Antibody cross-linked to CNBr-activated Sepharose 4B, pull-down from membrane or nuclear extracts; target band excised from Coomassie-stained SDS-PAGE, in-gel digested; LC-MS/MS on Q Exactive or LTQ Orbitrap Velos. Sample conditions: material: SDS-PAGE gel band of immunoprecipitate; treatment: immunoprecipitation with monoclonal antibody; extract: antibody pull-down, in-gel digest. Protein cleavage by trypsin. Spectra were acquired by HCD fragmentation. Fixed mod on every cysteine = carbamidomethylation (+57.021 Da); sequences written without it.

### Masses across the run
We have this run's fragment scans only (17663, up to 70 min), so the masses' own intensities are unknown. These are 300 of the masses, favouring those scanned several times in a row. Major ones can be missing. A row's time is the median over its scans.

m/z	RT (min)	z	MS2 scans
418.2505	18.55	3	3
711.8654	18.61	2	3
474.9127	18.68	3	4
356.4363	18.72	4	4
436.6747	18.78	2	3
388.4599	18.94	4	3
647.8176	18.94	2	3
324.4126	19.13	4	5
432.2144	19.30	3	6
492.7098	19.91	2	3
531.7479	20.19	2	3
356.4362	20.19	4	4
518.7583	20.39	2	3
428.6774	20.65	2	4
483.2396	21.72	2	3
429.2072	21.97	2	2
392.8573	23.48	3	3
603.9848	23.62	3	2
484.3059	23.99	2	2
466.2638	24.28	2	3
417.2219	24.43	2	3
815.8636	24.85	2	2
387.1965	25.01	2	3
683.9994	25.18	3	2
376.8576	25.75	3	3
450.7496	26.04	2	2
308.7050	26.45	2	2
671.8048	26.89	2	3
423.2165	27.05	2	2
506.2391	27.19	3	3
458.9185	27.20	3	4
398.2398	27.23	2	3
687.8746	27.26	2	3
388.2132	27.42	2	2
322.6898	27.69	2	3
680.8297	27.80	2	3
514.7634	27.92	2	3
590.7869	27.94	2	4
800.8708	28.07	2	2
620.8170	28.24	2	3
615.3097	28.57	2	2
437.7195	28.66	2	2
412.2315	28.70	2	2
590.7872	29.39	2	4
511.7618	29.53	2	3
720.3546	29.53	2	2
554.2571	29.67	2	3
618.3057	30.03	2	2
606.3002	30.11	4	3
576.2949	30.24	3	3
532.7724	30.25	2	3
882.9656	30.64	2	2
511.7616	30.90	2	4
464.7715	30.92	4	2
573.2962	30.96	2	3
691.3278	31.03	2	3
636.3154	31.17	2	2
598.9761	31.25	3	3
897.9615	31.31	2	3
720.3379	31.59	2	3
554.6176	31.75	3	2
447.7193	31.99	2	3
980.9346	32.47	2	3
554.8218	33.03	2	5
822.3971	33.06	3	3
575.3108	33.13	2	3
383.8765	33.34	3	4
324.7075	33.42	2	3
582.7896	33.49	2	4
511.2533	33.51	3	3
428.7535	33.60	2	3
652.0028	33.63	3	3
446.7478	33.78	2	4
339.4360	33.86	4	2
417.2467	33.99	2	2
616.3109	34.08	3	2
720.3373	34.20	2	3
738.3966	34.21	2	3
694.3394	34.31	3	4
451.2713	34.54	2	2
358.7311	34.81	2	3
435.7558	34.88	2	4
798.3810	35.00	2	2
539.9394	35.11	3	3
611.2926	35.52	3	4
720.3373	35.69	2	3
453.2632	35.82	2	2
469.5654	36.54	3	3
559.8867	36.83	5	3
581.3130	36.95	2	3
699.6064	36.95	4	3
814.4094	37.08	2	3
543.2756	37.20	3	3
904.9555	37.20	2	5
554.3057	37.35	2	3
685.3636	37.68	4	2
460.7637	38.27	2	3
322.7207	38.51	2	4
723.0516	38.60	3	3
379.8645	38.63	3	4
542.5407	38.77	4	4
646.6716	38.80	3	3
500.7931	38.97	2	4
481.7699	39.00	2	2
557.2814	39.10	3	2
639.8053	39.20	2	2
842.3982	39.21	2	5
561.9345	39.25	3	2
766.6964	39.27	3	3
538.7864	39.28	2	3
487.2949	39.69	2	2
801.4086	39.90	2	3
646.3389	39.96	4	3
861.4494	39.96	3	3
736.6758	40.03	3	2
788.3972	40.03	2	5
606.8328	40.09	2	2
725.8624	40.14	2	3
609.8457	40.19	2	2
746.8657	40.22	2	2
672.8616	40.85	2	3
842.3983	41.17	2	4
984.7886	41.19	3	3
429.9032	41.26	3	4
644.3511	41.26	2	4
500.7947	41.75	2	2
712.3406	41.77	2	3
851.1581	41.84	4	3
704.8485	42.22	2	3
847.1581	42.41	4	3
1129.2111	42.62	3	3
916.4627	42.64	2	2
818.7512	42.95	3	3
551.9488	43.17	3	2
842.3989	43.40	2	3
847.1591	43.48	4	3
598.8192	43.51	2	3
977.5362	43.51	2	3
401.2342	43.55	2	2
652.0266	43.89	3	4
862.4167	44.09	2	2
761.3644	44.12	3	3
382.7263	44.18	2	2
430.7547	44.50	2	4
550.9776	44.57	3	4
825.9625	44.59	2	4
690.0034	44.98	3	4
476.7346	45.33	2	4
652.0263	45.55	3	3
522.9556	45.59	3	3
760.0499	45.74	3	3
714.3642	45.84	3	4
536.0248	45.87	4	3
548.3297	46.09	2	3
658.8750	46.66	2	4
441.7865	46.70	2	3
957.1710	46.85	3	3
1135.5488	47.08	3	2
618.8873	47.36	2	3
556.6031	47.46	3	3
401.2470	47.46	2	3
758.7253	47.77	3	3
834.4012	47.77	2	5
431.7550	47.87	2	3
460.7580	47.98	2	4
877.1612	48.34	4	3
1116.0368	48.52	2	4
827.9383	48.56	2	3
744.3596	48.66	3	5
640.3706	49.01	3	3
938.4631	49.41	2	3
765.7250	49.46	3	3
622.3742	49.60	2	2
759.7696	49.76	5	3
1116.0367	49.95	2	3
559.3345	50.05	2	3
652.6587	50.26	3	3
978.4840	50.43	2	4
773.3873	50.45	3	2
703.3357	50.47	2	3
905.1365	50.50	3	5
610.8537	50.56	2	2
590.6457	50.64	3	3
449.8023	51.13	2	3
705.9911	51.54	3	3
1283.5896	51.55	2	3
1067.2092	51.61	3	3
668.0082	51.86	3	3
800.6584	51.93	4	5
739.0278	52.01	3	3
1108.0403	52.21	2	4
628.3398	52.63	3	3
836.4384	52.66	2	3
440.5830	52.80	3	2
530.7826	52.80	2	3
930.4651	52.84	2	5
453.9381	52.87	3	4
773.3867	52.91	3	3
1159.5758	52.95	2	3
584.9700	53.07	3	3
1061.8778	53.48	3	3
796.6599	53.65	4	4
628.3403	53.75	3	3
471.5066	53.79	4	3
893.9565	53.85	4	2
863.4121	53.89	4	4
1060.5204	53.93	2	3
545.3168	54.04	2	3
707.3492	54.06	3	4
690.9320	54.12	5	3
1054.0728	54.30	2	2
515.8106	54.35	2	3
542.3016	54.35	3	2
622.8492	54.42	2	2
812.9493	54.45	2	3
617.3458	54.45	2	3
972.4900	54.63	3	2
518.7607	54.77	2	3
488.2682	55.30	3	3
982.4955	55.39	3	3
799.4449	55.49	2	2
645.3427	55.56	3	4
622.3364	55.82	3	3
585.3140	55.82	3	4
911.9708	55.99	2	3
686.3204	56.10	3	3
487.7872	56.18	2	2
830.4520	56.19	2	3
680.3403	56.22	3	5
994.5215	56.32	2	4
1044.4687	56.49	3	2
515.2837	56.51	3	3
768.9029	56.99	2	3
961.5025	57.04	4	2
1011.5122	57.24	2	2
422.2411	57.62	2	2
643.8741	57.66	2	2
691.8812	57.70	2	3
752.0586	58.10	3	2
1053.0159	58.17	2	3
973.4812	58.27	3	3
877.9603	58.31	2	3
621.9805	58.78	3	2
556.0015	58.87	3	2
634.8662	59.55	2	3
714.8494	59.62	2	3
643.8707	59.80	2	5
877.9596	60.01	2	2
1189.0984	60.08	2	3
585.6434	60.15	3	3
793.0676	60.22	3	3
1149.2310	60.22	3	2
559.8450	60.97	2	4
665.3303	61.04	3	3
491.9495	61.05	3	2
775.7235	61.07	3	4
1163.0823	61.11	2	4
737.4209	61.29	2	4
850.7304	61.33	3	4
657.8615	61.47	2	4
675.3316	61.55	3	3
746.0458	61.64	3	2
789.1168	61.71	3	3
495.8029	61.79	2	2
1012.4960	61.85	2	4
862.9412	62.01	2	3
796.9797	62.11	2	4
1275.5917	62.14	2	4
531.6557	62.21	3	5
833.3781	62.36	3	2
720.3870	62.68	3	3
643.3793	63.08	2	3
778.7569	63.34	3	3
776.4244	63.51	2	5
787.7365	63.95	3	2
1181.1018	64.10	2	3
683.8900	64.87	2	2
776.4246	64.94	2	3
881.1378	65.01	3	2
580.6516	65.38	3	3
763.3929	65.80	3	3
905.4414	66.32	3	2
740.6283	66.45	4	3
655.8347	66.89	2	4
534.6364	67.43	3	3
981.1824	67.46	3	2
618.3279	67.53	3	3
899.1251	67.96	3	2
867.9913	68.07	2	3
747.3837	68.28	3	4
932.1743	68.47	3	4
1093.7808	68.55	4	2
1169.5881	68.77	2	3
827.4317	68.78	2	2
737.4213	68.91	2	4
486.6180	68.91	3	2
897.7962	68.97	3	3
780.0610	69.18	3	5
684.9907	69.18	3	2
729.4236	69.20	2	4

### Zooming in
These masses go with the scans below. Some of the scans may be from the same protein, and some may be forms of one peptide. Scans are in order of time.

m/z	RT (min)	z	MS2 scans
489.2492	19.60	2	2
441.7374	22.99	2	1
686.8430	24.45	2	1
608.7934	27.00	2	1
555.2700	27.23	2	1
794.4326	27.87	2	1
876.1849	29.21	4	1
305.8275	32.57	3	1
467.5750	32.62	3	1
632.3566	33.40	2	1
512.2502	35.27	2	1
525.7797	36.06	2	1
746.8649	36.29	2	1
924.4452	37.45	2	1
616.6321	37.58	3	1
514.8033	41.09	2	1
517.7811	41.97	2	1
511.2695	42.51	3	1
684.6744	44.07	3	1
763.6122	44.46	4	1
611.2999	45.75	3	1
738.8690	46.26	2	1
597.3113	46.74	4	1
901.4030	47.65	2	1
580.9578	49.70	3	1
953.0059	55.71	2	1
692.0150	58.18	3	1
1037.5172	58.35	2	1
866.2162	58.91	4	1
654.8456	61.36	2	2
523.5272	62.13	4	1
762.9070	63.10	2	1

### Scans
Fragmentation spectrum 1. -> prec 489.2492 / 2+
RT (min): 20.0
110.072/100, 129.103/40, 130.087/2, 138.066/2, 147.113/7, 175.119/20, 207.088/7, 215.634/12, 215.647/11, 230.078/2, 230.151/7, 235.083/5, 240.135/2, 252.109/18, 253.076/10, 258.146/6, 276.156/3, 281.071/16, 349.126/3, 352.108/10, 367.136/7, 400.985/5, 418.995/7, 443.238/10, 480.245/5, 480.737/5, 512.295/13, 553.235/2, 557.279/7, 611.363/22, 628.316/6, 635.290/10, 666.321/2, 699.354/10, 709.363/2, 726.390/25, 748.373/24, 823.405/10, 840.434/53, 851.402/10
Annotation: imm(H) = 110.072, y1 = 175.119, int(ND) = 230.078, b2-NH3 = 235.083, b2 = 252.109, b3-H2O = 349.126, b3 = 367.136, precursor-H2O(2+) = 480.245, precursor-NH3(2+) = 480.737, y4 = 512.295, b5 = 553.235, y5 = 611.363, y6-NH3 = 709.363, y6 = 726.390, y7-NH3 = 823.405, y7 = 840.434
Best hit: HNDVSHLR
Certainty: 0.99

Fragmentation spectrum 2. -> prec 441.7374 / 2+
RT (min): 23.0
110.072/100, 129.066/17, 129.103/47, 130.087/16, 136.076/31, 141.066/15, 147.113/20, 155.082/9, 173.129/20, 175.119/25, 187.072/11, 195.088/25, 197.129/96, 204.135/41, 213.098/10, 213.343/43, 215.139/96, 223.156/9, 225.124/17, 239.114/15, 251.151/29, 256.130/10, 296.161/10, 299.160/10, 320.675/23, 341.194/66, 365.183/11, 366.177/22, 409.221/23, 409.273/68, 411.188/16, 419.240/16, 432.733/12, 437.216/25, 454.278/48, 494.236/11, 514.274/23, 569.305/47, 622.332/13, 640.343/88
Annotation: imm(H) = 110.072, y1-H2O = 129.103, y1-NH3 = 130.087, y1 = 147.113, int(AD) = 187.072, int(HG) = 195.088, y2 = 204.135, a2 = 215.139, int(LH-CO) = 223.156, b2-H2O = 225.124, int(LH) = 251.151, b3-H2O = 296.161, y6(2+) = 320.675, y3 = 341.194, int(DLH) = 366.177, b4-H2O = 411.188, precursor-H2O(2+) = 432.733, int(ADLH) = 437.216, y4 = 454.278, y5 = 569.305, y6-H2O = 622.332, y6 = 640.343
Best hit: ELADLHGK
Certainty: 0.99

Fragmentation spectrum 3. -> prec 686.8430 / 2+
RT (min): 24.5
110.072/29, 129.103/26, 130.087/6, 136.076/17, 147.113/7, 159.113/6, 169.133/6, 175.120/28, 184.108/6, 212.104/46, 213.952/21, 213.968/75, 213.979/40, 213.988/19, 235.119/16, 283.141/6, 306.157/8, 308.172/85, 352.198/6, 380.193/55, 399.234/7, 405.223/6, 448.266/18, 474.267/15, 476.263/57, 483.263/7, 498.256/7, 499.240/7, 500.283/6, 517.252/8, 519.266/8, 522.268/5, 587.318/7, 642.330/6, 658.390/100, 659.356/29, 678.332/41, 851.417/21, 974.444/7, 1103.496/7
Annotation: imm(H) = 110.072, imm(Y) = 136.076, y1 = 175.120, b3 = 399.234, y4 = 522.268, precursor-NH3(2+) = 678.332, b7 = 851.417, y8 = 974.444, y9 = 1103.496
Best hit: RIESPMHPYSR
Certainty: 0.90

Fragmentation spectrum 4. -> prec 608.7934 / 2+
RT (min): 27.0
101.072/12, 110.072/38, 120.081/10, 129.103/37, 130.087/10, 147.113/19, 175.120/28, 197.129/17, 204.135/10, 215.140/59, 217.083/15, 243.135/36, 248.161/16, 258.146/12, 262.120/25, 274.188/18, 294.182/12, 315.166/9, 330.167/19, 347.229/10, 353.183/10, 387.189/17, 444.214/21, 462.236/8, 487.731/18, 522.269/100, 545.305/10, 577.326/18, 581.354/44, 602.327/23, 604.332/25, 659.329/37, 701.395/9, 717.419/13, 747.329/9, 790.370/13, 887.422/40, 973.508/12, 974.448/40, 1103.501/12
Compared with scan 3, the neutral mass is about 156.10 Da lighter. Shared peaks include scan 3's y1, y4, y8 and y9. Moved by the same mass: that scan's b3 to 243.135 (b2 here).
Annotation: imm(H) = 110.072, y1 = 175.120, a2 = 215.140, int(ES) = 217.083, b2 = 243.135, b3 = 330.167, y7(2+) = 444.214, y8(2+) = 487.731, y4 = 522.269, y5 = 659.329, y6 = 790.370, y7 = 887.422, y8 = 974.448, y9 = 1103.501
Best hit: IESPMHPYSR
Certainty: 0.99
Probably mixed in: LEGNTVGVEAAR (2+), giving y5 = 545.305, y6 = 602.327, y7 = 701.395, y10 = 973.508

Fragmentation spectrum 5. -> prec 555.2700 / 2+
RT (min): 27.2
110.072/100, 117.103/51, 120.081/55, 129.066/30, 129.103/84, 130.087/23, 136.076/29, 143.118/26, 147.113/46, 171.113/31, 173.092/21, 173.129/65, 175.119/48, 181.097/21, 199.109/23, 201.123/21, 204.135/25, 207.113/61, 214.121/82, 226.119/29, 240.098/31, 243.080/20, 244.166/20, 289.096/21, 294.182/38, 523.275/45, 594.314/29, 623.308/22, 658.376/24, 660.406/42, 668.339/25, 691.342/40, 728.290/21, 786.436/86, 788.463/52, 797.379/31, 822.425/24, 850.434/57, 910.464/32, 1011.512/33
Annotation: y1-H2O = 129.103, y1-NH3 = 130.087, y1 = 147.113, precursor-CH4SO(2+) = 523.275, y5 = 623.308, y6-CH4SO = 658.376, y8-CH4SO = 786.436, y8 = 850.434
Best hit: VCGAVM[Oxidation]DTLK
Certainty: 0.90

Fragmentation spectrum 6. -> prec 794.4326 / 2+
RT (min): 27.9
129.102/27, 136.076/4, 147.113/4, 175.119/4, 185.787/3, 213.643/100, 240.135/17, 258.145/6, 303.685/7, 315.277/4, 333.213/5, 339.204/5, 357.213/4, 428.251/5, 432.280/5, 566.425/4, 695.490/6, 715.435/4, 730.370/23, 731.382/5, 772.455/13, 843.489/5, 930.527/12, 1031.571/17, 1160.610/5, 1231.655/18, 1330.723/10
Annotation: y1-H2O = 129.102, y1 = 147.113, b2-H2O = 240.135, b2 = 258.145, y3 = 333.213, b3-H2O = 339.204, b3 = 357.213, b4 = 428.251, y4 = 432.280, y7 = 715.435, y8 = 772.455, y9 = 843.489, y10 = 930.527, y11 = 1031.571, y12 = 1160.610, y13 = 1231.655, y14 = 1330.723
Best hit: KEVAETSAGPSVVSVK
Certainty: 0.98

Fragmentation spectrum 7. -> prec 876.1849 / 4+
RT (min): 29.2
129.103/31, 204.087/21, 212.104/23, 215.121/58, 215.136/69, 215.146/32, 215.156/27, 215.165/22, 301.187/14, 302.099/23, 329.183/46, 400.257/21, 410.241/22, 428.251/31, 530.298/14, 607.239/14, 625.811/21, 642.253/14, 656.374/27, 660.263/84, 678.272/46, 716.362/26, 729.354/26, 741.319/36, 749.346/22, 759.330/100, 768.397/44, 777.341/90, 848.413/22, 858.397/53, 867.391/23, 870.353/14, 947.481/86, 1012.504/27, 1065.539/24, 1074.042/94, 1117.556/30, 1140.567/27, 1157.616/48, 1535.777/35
Annotation: y1-H2O = 129.103, b4-NH3 = 410.241, b12-H2O(2+) = 625.811, b6 = 656.374, y22(3+) = 716.362, y16(2+) = 768.397, y10 = 947.481, b10 = 1012.504, y22(2+) = 1074.042, y23(2+) = 1117.556, b11 = 1140.567, y12 = 1157.616, y16 = 1535.777
Best hit: AKVQQTPDGSQQSPDGTQLPSGHPLPATSQGTASK
Certainty: 0.60

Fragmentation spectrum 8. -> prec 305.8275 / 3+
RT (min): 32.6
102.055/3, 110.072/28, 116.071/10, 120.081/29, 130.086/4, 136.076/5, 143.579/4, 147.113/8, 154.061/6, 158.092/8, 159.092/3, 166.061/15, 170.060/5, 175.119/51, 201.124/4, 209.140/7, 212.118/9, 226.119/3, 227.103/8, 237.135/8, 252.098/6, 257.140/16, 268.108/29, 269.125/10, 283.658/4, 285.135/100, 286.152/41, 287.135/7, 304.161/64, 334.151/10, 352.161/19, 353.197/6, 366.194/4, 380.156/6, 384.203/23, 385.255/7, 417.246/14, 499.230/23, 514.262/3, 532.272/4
Annotation: imm(E) = 102.055, imm(H) = 110.072, imm(F) = 120.081, y2-H2O(2+) = 143.579, y1-NH3 = 158.092, y1 = 175.119, int(HV-CO) = 209.140, int(HV) = 237.135, a2 = 257.140, b2 = 285.135, y2-H2O = 286.152, y2-NH3 = 287.135, y2 = 304.161, int(HVD) = 352.161, b3-H2O = 366.194, b3 = 384.203, y3 = 417.246, b4 = 499.230, y4-H2O = 514.262, y4 = 532.272
Best hit: FHVDLER
Certainty: 0.99

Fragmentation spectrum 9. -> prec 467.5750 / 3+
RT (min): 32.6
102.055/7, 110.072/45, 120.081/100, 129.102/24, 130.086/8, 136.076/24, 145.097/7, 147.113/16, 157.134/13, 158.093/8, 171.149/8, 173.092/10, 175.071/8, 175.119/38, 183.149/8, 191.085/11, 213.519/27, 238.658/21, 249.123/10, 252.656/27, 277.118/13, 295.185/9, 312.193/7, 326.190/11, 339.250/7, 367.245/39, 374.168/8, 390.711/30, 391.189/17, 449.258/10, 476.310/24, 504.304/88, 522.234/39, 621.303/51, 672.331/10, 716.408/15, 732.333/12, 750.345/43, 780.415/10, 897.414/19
Annotation: imm(E) = 102.055, imm(H) = 110.072, imm(F) = 120.081, y1-NH3 = 158.093, y1 = 175.119, int(FE-CO) = 249.123, b4(2+) = 252.656, int(FE) = 277.118, b5(2+) = 326.190, a3 = 339.250, b3 = 367.245, y3-NH3 = 374.168, b6(2+) = 390.711, a4 = 476.310, b4 = 504.304, y4 = 522.234, y5 = 621.303, y6-H2O = 732.333, y6 = 750.345, b6 = 780.415, y7 = 897.414
Best hit: RPLHFEVMSER
Certainty: 0.99

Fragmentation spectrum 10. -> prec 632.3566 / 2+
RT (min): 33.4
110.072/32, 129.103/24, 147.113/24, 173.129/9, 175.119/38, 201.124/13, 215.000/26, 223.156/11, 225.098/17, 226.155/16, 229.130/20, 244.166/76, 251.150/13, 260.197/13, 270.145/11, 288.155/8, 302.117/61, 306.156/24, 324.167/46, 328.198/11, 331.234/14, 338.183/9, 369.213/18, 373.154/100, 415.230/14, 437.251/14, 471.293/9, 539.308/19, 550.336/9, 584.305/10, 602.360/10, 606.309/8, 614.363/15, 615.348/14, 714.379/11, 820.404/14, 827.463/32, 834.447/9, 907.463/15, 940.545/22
Annotation: imm(H) = 110.072, y1-H2O = 129.103, y1 = 147.113, y2-H2O = 226.155, y2 = 244.166, b3-H2O = 306.156, b3 = 324.167, int(SHL) = 338.183, b4 = 437.251, y4 = 471.293, y9(2+) = 539.308, b5 = 550.336, y6 = 714.379, y7 = 827.463, b8 = 907.463, y8 = 940.545
Best hit: VSHLLQDNLPK
Certainty: 0.99

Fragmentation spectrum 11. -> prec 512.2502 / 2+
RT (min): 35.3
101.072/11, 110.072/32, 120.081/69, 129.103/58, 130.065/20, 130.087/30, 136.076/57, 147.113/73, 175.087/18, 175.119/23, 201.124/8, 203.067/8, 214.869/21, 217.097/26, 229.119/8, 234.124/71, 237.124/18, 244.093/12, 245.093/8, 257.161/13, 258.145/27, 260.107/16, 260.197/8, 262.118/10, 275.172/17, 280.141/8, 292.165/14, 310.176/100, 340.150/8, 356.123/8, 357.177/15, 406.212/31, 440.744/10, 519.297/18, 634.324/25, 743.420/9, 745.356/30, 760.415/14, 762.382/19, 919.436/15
Annotation: imm(Q) = 101.072, imm(F) = 120.081, y1-H2O = 129.103, y1-NH3 = 130.087, y1 = 147.113, int(DI-CO) = 201.124, int(DI) = 229.119, a2 = 234.124, int(QD) = 244.093, b2-NH3 = 245.093, y2-H2O = 257.161, y2-NH3 = 258.145, int(MQ) = 260.107, b2 = 262.118, y2 = 275.172, int(QDI) = 357.177, y3 = 406.212, y4 = 519.297, y5 = 634.324, y6-NH3 = 745.356, y6 = 762.382
Best hit: NFQDIMQK
Certainty: 0.99

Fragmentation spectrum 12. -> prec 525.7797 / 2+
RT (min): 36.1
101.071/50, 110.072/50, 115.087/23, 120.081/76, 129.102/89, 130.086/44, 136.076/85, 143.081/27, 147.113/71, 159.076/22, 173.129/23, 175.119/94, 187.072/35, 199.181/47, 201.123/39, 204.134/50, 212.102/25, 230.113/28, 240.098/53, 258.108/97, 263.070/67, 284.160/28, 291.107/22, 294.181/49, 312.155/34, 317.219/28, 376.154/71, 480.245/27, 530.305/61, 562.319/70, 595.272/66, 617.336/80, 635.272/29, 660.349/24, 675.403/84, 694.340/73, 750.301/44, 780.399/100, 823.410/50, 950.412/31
Annotation: y1-H2O = 129.102, y1-NH3 = 130.086, y1 = 147.113, y2 = 204.134, b2 = 263.070, b3-CH4SO = 312.155, y3 = 317.219, b3 = 376.154, y6 = 562.319, y7 = 675.403
Best hit: M[Oxidation]DIISGTLGK
Certainty: 0.99

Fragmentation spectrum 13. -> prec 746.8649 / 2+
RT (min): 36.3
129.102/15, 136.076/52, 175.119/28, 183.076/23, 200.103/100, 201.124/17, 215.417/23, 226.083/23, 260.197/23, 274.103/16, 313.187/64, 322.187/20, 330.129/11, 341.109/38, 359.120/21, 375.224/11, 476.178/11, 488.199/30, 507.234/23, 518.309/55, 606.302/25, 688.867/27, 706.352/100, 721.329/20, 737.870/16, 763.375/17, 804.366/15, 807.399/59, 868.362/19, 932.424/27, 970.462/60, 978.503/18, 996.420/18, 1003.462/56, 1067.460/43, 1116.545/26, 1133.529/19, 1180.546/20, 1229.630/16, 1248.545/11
Annotation: y1 = 175.119, b2-NH3 = 183.076, b2 = 200.103, b3 = 313.187, y5 = 507.234, y6 = 606.302, y7 = 721.329, y8-CH4SO = 804.366, y8 = 868.362, y9-CH4SO = 932.424, y9 = 996.420, y10-CH4SO = 1003.462, y10 = 1067.460, y11-CH4SO = 1116.545, y11 = 1180.546, y12-CH4SO = 1229.630
Best hit: AQLLAQM[Oxidation]DVSMGGR
Certainty: 0.99
Probably mixed in: ENDYYTPTGEFR (2+), giving y2 = 322.187, b3 = 359.120, y6 = 706.352, y7 = 807.399, y8 = 970.462, y9 = 1133.529, y10 = 1248.545

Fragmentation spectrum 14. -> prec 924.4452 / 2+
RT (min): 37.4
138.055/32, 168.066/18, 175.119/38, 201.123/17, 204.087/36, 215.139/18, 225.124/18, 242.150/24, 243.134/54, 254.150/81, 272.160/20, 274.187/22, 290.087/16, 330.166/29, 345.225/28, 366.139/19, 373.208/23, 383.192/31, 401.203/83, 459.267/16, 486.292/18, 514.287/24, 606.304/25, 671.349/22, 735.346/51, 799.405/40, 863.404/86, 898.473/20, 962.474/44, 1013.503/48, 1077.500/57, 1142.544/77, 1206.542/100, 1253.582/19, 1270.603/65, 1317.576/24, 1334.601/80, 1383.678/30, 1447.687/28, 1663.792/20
Annotation: y1 = 175.119, int(SL) = 201.123, int(LE-CO) = 215.139, int(LE-H2O) = 225.124, int(LQ) = 242.150, int(LE) = 243.134, b3-H2O = 254.150, b3 = 272.160, y2 = 274.187, int(SLE) = 330.166, y3 = 345.225, a4 = 373.208, b4-H2O = 383.192, b4 = 401.203, y4 = 459.267, a5 = 486.292, b5 = 514.287, y5 = 606.304, y6-CH4SO = 671.349, y6 = 735.346, y7-CH4SO = 799.405, y7 = 863.404, y8-CH4SO = 898.473, y8 = 962.474, y9-CH4SO = 1013.503, y9 = 1077.500, y10-CH4SO = 1142.544, y10 = 1206.542, y11-CH4SO = 1270.603, y11-NH3 = 1317.576, y11 = 1334.601, y12-CH4SO = 1383.678, y12 = 1447.687
Best hit: ASLELQEDVQEM[Oxidation]NAVR
Certainty: 0.99

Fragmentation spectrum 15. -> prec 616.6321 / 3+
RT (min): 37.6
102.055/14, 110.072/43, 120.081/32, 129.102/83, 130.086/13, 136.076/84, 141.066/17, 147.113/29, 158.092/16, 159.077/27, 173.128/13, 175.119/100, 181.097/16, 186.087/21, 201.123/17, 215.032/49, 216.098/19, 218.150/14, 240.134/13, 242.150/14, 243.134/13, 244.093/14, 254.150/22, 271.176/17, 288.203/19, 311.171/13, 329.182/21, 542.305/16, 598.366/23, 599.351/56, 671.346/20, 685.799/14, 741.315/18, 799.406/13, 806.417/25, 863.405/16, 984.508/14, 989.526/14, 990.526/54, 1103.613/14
Annotation: imm(E) = 102.055, b2-H2O = 141.066, y1-NH3 = 158.092, b2 = 159.077, y1 = 175.119, b3-H2O = 254.150, y5-CH4SO = 542.305, y6-CH4SO = 671.346, y7-CH4SO = 799.406, y7 = 863.405
Best hit: ASLELQEDVQEM[Oxidation]NAVR
Certainty: 0.60

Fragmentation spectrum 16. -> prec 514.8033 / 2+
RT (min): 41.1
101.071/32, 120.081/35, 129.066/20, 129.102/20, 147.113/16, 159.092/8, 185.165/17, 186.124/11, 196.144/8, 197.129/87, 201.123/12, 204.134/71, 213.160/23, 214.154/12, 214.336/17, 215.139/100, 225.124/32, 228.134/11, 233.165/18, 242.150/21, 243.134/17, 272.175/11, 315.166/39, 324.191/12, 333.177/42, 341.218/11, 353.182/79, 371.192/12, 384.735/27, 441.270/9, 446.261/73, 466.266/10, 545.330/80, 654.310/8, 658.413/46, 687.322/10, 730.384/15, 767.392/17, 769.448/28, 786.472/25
Annotation: imm(Q) = 101.071, y1-H2O = 129.102, y1 = 147.113, int(IV-CO) = 185.165, y2-H2O = 186.124, y2 = 204.134, int(IV) = 213.160, int(IQ-CO) = 214.154, a2 = 215.139, b2-H2O = 225.124, int(IQ) = 242.150, b2 = 243.134, y3-H2O = 315.166, y3 = 333.177, int(QIV) = 341.218, b3-H2O = 353.182, b3 = 371.192, y7-H2O(2+) = 384.735, y4 = 446.261, b4-H2O = 466.266, y5 = 545.330, y6 = 658.413, y7-NH3 = 769.448, y7 = 786.472
Best hit: EIQIVLEGK
Certainty: 0.50
Other candidates: EIQLVLEGK (confidence 0.50)

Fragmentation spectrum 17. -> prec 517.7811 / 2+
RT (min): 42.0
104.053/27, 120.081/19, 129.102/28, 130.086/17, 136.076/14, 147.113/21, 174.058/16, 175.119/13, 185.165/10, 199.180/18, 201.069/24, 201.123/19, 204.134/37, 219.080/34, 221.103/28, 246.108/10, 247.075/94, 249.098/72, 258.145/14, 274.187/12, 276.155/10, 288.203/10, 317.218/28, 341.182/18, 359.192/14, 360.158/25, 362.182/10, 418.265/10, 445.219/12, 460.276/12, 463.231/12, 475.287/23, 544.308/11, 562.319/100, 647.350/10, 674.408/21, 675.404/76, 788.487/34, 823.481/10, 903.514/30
Against scan 12, the neutral mass is about 16.00 Da lighter. The peaks in common include scan 12's y1, y2, y3, y6 and y7. Moved by the same mass: that scan's b2 to 247.075, b3 to 360.158.
Annotation: imm(M) = 104.053, y1-H2O = 129.102, y1-NH3 = 130.086, y1 = 147.113, int(IS) = 201.123, y2 = 204.134, a2 = 219.080, int(SGT) = 246.108, b2 = 247.075, int(ISG) = 258.145, y3 = 317.218, int(ISGT) = 359.192, b3 = 360.158, y4 = 418.265, y5 = 475.287, y6-H2O = 544.308, y6 = 562.319, y7 = 675.404, y8 = 788.487, y9 = 903.514
Best hit: MDIISGTLGK
Certainty: 0.99

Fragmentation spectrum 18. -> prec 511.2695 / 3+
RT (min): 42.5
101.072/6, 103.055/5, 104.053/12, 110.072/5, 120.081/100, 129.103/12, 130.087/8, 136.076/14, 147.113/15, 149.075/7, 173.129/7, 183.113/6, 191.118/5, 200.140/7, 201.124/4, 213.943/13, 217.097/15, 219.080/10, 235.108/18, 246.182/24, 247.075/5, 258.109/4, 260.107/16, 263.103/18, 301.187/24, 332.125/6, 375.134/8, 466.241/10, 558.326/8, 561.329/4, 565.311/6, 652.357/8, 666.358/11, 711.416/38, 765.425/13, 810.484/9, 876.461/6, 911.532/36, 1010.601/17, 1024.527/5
Annotation: imm(Q) = 101.072, imm(M) = 104.053, imm(F) = 120.081, y1-H2O = 129.103, y1-NH3 = 130.087, y1 = 147.113, int(VT-CO) = 173.129, int(VT-H2O) = 183.113, int(VT) = 201.124, int(DM-CO) = 219.080, a2 = 235.108, y2 = 246.182, int(DM) = 247.075, int(MQ) = 260.107, b2 = 263.103, int(DMQ) = 375.134, int(PRPD) = 466.241, int(PRPDV) = 565.311, y6 = 711.416, y7 = 810.484, y8 = 911.532, y9 = 1010.601
Best hit: FDMQVTVPRPDVK
Certainty: 0.99

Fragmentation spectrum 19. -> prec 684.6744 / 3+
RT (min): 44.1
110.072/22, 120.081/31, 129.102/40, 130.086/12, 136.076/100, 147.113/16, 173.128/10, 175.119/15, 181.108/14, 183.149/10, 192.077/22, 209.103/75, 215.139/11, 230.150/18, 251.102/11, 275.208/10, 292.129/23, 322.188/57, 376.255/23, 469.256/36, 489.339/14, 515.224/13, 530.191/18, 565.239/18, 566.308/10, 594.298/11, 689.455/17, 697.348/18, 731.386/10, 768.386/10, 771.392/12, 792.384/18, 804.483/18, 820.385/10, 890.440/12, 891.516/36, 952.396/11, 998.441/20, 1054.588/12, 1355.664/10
Annotation: imm(H) = 110.072, imm(F) = 120.081, y1-H2O = 129.102, y1-NH3 = 130.086, imm(Y) = 136.076, y1 = 147.113, a2 = 181.108, b2 = 209.103, int(IT) = 215.139, int(TK) = 230.150, int(YS) = 251.102, y2 = 275.208, b3 = 322.188, y3 = 376.255, b4 = 469.256, y4 = 489.339, int(PMADD) = 530.191, b5 = 566.308, y6 = 689.455, b6 = 697.348, b7 = 768.386, y14(2+) = 792.384, y7 = 804.483, y8 = 891.516, b9 = 998.441, y12 = 1355.664
Best hit: AHIFPMADDYSDSLITKK
Certainty: 0.99

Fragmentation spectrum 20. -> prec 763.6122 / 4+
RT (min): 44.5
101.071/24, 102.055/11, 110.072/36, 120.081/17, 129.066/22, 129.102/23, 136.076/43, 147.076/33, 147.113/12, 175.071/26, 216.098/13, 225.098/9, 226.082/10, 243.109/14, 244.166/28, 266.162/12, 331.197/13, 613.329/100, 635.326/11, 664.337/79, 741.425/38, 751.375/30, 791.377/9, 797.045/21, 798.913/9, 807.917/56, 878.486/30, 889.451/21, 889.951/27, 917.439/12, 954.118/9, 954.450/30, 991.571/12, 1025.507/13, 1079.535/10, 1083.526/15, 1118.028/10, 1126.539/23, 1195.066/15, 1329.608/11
Annotation: imm(E) = 102.055, imm(H) = 110.072, imm(F) = 120.081, y1-H2O = 129.102, y1 = 147.113, y14(2+) = 751.375, y15-H2O(2+) = 798.913, y15(2+) = 807.917, y10-NH3 = 1083.526, b25-NH3(2+) = 1329.608
Best hit: TEHGSEM[Oxidation]LFFGNAIEGKSN[Deamidated]TVASLHTEK
Certainty: 0.40
Other candidates: AGSSPSLEQDDGDEETSVVIVGKISFCPK (confidence 0.15)

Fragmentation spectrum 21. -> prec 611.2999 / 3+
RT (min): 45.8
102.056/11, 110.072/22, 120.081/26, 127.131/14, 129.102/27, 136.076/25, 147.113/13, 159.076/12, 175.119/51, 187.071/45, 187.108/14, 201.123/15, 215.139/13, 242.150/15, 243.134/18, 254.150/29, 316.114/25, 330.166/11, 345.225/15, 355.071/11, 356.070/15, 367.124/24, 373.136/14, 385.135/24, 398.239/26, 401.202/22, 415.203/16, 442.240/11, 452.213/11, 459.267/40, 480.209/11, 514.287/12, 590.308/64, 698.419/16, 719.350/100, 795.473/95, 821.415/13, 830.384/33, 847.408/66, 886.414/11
Compared with scan 14, this peptide measures about 16.00 Da lighter. The peaks in common include scan 14's b4, b5, y1, y3 and y4. Moved by the same mass: that scan's y5 to 590.308, y6 to 719.350, y7 to 847.408.
Annotation: imm(E) = 102.056, b2 = 159.076, y1 = 175.119, int(SL) = 201.123, int(LE-CO) = 215.139, int(LQ) = 242.150, int(LE) = 243.134, b3-H2O = 254.150, int(SLE) = 330.166, y3 = 345.225, int(QED) = 373.136, b4 = 401.202, y7-H2O(2+) = 415.203, y4-NH3 = 442.240, y4 = 459.267, b5 = 514.287, y5 = 590.308, y6 = 719.350, y7-NH3 = 830.384, y7 = 847.408, b8 = 886.414
Best hit: ASLELQEDVQEMNAVR
Certainty: 0.99

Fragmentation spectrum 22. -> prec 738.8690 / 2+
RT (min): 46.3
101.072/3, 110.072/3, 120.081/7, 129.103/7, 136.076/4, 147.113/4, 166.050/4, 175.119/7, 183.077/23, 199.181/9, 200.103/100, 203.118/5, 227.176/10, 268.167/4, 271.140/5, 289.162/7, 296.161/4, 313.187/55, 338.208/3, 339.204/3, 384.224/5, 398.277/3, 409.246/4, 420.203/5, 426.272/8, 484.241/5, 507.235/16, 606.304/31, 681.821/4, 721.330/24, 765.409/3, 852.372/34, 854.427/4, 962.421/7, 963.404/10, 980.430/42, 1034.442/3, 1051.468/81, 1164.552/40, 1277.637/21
Compared with scan 13, this peptide measures about 15.99 Da lighter. Shared peaks include scan 13's b2, b3, y1, y5, y6 and y7. Shifted by that mass: scan 13's y8 to 852.372, y9 to 980.430, y10 to 1051.468, y11 to 1164.552.
Annotation: imm(Q) = 101.072, y1 = 175.119, b2-NH3 = 183.077, int(LL-CO) = 199.181, b2 = 200.103, int(LL) = 227.176, y3 = 289.162, b3-NH3 = 296.161, b3 = 313.187, a4 = 398.277, b4-NH3 = 409.246, y4 = 420.203, b4 = 426.272, y5 = 507.235, y6 = 606.304, y7 = 721.330, y8 = 852.372, y9-H2O = 962.421, y9-NH3 = 963.404, y9 = 980.430, y10-NH3 = 1034.442, y10 = 1051.468, y11 = 1164.552, y12 = 1277.637
Best hit: AQLLAQMDVSMGGR
Certainty: 0.99

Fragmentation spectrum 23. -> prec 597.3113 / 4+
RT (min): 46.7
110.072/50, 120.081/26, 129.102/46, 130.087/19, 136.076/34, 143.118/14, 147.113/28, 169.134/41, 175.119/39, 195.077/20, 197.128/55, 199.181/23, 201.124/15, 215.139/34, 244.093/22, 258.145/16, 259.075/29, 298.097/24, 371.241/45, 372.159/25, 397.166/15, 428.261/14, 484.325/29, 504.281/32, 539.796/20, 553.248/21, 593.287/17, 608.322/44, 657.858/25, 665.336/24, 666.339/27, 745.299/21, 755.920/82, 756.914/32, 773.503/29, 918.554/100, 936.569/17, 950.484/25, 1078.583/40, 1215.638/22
Annotation: imm(H) = 110.072, int(PV-CO) = 169.134, y1 = 175.119, int(PV) = 197.128, int(DAG) = 244.093, b2-NH3 = 259.075, int(HC) = 298.097, y3 = 371.241, b3-NH3 = 372.159, int(VHC) = 397.166, y4 = 484.325, y13(3+) = 504.281, y9(2+) = 539.796, int(PVVHC) = 593.287, y10(2+) = 608.322, y11(2+) = 657.858, b7-H2O = 745.299, y13(2+) = 755.920, y8 = 918.554, y9 = 1078.583, y10 = 1215.638
Best hit: QM[Oxidation]LMDAGLPVVHCPSHIIPVR
Certainty: 0.90

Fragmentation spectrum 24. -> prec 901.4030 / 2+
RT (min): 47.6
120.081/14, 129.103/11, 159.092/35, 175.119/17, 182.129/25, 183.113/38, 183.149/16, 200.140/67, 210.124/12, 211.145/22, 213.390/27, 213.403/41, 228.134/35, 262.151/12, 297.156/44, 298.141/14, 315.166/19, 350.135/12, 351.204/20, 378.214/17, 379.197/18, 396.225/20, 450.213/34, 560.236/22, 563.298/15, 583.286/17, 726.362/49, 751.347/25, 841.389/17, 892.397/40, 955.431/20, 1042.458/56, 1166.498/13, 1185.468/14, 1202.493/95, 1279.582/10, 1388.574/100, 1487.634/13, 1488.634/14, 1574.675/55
Annotation: imm(W) = 159.092, y1 = 175.119, a2 = 200.140, b2-H2O = 210.124, b2 = 228.134, y2 = 262.151, b3-H2O = 297.156, b3-NH3 = 298.141, b3 = 315.166, b4-H2O = 396.225, y4 = 450.213, y5 = 563.298, b5-NH3 = 583.286, y6 = 726.362, y7 = 841.389, precursor-H2O(2+) = 892.397, y8 = 955.431, y9 = 1042.458, y10-NH3 = 1185.468, y10 = 1202.493, y11 = 1388.574, y12 = 1487.634, y12+i = 1488.634, y13 = 1574.675
Best hit: QVSVWCSNDYLGMSR
Certainty: 0.99

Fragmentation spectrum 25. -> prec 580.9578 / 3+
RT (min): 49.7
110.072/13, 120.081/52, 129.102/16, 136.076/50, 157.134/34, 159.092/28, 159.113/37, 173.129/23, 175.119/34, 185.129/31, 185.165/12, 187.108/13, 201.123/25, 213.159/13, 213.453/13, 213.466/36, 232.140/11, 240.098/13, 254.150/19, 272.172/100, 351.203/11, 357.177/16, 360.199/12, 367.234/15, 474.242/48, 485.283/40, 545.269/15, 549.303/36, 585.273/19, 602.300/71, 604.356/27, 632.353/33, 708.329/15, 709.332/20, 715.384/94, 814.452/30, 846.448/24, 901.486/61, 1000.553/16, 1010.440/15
Annotation: no assignments
Best hit: unknown

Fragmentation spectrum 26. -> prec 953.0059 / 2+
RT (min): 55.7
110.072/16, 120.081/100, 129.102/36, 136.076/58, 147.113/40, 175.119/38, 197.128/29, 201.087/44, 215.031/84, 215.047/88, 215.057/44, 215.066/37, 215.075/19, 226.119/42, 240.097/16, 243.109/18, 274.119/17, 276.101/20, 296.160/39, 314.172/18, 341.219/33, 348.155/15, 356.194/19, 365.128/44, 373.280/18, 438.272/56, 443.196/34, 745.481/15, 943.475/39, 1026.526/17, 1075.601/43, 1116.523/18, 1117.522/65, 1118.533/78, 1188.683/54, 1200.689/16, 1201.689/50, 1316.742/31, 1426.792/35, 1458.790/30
Annotation: y1-H2O = 129.102, y1 = 147.113, b2 = 201.087, b3-H2O = 296.160, b3 = 314.172, int(QLN) = 356.194, y3 = 373.280, b4-H2O = 443.196, y7 = 745.481, y10 = 1075.601, y11 = 1188.683, y12 = 1316.742, y13-H2O = 1426.792
Best hit: EALM[Oxidation]QQLNSESLTALLK
Certainty: 0.99

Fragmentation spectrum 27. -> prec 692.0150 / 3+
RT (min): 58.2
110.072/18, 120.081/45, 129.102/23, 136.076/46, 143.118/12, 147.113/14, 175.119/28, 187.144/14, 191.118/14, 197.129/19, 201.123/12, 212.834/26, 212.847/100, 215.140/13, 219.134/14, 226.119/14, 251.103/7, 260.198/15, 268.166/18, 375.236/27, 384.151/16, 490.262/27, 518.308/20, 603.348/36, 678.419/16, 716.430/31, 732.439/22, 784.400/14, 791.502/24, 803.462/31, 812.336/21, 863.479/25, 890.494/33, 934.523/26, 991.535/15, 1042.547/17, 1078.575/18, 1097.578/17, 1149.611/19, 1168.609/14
Annotation: imm(F) = 120.081, imm(Y) = 136.076, y1 = 175.119, a2 = 191.118, int(SL) = 201.123, y3 = 375.236, y4 = 490.262, y5 = 603.348, y6 = 716.430, y7 = 803.462, b8 = 812.336, y8 = 890.494, y9 = 991.535, y10 = 1078.575, y11 = 1149.611
Best hit: AFGCVGGYIASTSSLIDTVR
Certainty: 0.99
Probably mixed in: LTAYAMTIPFVR (2+), giving b2 = 215.140, y4 = 518.308, y6 = 732.439, y7 = 863.479, y8 = 934.523, y9 = 1097.578

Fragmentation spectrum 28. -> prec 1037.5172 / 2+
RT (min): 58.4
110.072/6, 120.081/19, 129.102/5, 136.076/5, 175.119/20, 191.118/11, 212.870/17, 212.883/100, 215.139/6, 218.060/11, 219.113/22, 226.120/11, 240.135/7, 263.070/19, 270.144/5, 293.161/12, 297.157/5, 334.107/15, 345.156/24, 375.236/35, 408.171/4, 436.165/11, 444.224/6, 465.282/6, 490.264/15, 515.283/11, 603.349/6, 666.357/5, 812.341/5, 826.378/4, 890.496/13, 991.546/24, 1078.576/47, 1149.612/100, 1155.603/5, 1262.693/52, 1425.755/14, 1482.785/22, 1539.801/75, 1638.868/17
Same neutral mass as scan 27, at another charge and at about the same time. Shared peaks include scan 27's y1, y3, y4, y5, y8, y9, y10 and y11.
Annotation: imm(F) = 120.081, imm(Y) = 136.076, y1 = 175.119, a2 = 191.118, int(GC) = 218.060, b2 = 219.113, y3 = 375.236, a4 = 408.171, b4 = 436.165, y4 = 490.264, y5 = 603.349, b8 = 812.341, y8 = 890.496, y9 = 991.546, y10 = 1078.576, y11 = 1149.612, y12 = 1262.693, y13 = 1425.755, y14 = 1482.785, y15 = 1539.801, y16 = 1638.868
Best hit: AFGCVGGYIASTSSLIDTVR
Certainty: 0.99

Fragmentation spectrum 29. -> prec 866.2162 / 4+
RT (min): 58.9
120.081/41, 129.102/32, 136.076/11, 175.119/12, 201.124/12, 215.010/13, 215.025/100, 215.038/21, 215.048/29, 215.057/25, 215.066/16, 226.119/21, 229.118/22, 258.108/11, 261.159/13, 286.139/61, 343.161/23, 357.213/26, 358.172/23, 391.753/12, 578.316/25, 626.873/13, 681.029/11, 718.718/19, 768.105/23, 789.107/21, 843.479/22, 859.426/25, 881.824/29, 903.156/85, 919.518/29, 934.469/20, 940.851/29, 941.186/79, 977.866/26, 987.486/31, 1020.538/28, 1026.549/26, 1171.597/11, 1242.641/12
Annotation: y1 = 175.119, a2 = 201.124, b2 = 229.118, b3 = 286.139, int(LNN[Deamidated]) = 343.161, y7(2+) = 391.753, y11(2+) = 626.873, y21(3+) = 789.107, y24(3+) = 903.156, y25(3+) = 940.851, y25(3+)+i = 941.186, y18(2+) = 1020.538
Best hit: IDGVEQLNN[Deamidated]ILVIGM[Oxidation]TNRPDLIDEALLRPGR
Certainty: 0.40
Other candidates: IDGVEQLN[Deamidated]NILVIGM[Oxidation]TNRPDLIDEALLRPGR (confidence 0.35); IDGVEQ[Deamidated]LNNILVIGM[Oxidation]TNRPDLIDEALLRPGR (confidence 0.05)

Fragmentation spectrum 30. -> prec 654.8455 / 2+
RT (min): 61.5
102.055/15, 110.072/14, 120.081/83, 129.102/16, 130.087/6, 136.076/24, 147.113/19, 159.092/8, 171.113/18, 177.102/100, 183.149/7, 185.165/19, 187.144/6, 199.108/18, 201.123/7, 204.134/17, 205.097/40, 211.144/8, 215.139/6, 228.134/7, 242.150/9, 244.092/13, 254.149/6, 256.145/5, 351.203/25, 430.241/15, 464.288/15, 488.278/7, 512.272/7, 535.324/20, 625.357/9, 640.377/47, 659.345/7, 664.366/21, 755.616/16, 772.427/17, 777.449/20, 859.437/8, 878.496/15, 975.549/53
Annotation: imm(E) = 102.055, imm(F) = 120.081, y1-H2O = 129.102, y1-NH3 = 130.087, y1 = 147.113, int(PT-CO) = 171.113, a2 = 177.102, int(TL-CO) = 187.144, int(PT) = 199.108, y2 = 204.134, b2 = 205.097, int(TL) = 215.139, y3 = 351.203, y4 = 464.288, y9(2+) = 488.278, int(PTLEA) = 512.272, y5 = 535.324, int(PTLEAL) = 625.357, y6 = 664.366, y7 = 777.449, y8 = 878.496, y9 = 975.549
Best hit: GFEPTLEALFGK
Certainty: 0.99

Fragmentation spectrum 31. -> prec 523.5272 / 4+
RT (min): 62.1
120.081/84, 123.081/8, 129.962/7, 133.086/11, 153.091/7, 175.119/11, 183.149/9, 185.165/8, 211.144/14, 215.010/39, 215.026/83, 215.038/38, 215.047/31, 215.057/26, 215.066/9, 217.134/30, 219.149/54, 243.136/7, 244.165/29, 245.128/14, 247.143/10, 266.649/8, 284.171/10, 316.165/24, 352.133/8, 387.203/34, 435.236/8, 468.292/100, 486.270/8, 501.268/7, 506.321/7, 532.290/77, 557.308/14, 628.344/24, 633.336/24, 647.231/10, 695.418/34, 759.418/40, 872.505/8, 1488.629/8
Annotation: imm(F) = 120.081, y1 = 175.119, a2 = 219.149, b2 = 247.143, y4(2+) = 266.649, int(PFA) = 316.165, int(PFAA) = 387.203, y3 = 435.236, y4-CH4SO = 468.292, int(PFAAV) = 486.270, y4 = 532.290, int(PFAAVA) = 557.308, y5-NH3 = 628.344, b6 = 633.336, y6-CH4SO = 695.418, y6 = 759.418, y7 = 872.505
Best hit: FVPFAAVAAANCINIPLM[Oxidation]R
Certainty: 0.90

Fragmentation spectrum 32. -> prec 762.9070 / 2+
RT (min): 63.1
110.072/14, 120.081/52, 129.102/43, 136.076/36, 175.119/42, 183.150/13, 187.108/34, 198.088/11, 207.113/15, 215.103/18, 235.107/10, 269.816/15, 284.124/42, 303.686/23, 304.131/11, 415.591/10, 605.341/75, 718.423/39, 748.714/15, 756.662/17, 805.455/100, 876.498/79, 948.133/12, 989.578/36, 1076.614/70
Annotation: imm(F) = 120.081, y1 = 175.119, a2 = 187.108, int(SF-CO) = 207.113, b2 = 215.103, int(SF) = 235.107, b3-H2O = 284.124, y5 = 605.341, y6 = 718.423, y7 = 805.455, y8 = 876.498, y9 = 989.578, y10 = 1076.614
Best hit: DVSFSLASLPVSFR
Certainty: 0.99

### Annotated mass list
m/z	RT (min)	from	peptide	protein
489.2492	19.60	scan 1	HNDVSHLR	ALAS1
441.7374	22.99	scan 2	ELADLHGK	ALAS1
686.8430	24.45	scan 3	RIESPMHPYSR	YME1L1
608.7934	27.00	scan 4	IESPMHPYSR	YME1L1
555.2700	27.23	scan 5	VCGAVM[Oxidation]DTLK	ALAS1
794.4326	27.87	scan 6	KEVAETSAGPSVVSVK	ALAS1
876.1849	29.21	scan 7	AKVQQTPDGSQQSPDGTQLPSGHPLPATSQGTASK (uncertain)	ALAS1, if the peptide is right
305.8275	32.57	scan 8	FHVDLER	ALAS1
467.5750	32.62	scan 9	RPLHFEVMSER	ALAS1
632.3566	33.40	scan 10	VSHLLQDNLPK	ALAS1
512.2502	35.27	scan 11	NFQDIMQK	ALAS1
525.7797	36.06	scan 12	M[Oxidation]DIISGTLGK	ALAS1
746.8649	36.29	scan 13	AQLLAQM[Oxidation]DVSMGGR	YME1L1
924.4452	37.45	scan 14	ASLELQEDVQEM[Oxidation]NAVR	ALAS1
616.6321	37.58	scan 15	ASLELQEDVQEM[Oxidation]NAVR (uncertain)	ALAS1, if the peptide is right
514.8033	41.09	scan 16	EIQIVLEGK (I or L uncertain)	YME1L1
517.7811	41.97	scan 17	MDIISGTLGK	ALAS1
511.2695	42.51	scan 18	FDMQVTVPRPDVK	YME1L1
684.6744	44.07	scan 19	AHIFPMADDYSDSLITKK	ALAS1
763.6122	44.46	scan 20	TEHGSEM[Oxidation]LFFGNAIEGKSN[Deamidated]TVASLHTEK (only a guess)	APOB, if the peptide is right
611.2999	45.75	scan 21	ASLELQEDVQEMNAVR	ALAS1
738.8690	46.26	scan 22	AQLLAQMDVSMGGR	YME1L1
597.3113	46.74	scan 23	QM[Oxidation]LMDAGLPVVHCPSHIIPVR	ALAS1
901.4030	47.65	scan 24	QVSVWCSNDYLGMSR	ALAS1 (or a close relative)
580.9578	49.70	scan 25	no label	-
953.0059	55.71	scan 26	EALM[Oxidation]QQLNSESLTALLK	PEX3
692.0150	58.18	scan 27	AFGCVGGYIASTSSLIDTVR	ALAS1
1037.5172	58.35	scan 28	AFGCVGGYIASTSSLIDTVR	ALAS1
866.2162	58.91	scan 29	IDGVEQLNN[Deamidated]ILVIGM[Oxidation]TNRPDLIDEALLRPGR (only a guess)	NSF, if the peptide is right
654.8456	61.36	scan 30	GFEPTLEALFGK	APOB
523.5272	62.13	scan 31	FVPFAAVAAANCINIPLM[Oxidation]R	SFXN3 (or a close relative)
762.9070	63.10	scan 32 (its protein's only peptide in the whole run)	DVSFSLASLPVSFR	NIPA2 (rests on one peptide)

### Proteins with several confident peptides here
- Scans 1, 2, 5, 6, 8, 9, 10, 11, 12, 14, 17, 19, 21, 23, 24, 27 and 28: 14 peptides of 5-aminolevulinate synthase, non-specific, mitochondrial (ALAS1, P13196, Homo sapiens). These scans cover residues 126-157, 169-176, 182-192, 226-258, 262-271, 289-303, 358-365, 436-465, 513-533 and 614-624 of its 640 residues. 1 of the peptides could also come from a close relative. Scans 7 and 15 may belong here too.
- Scans 3, 4, 13, 16, 18 and 22: 5 peptides of ATP-dependent zinc metalloprotease YME1L1 (YME1L1, Q96TA2, Homo sapiens). These scans cover residues 447-457, 498-510, 645-658 and 760-768 of its 773 residues.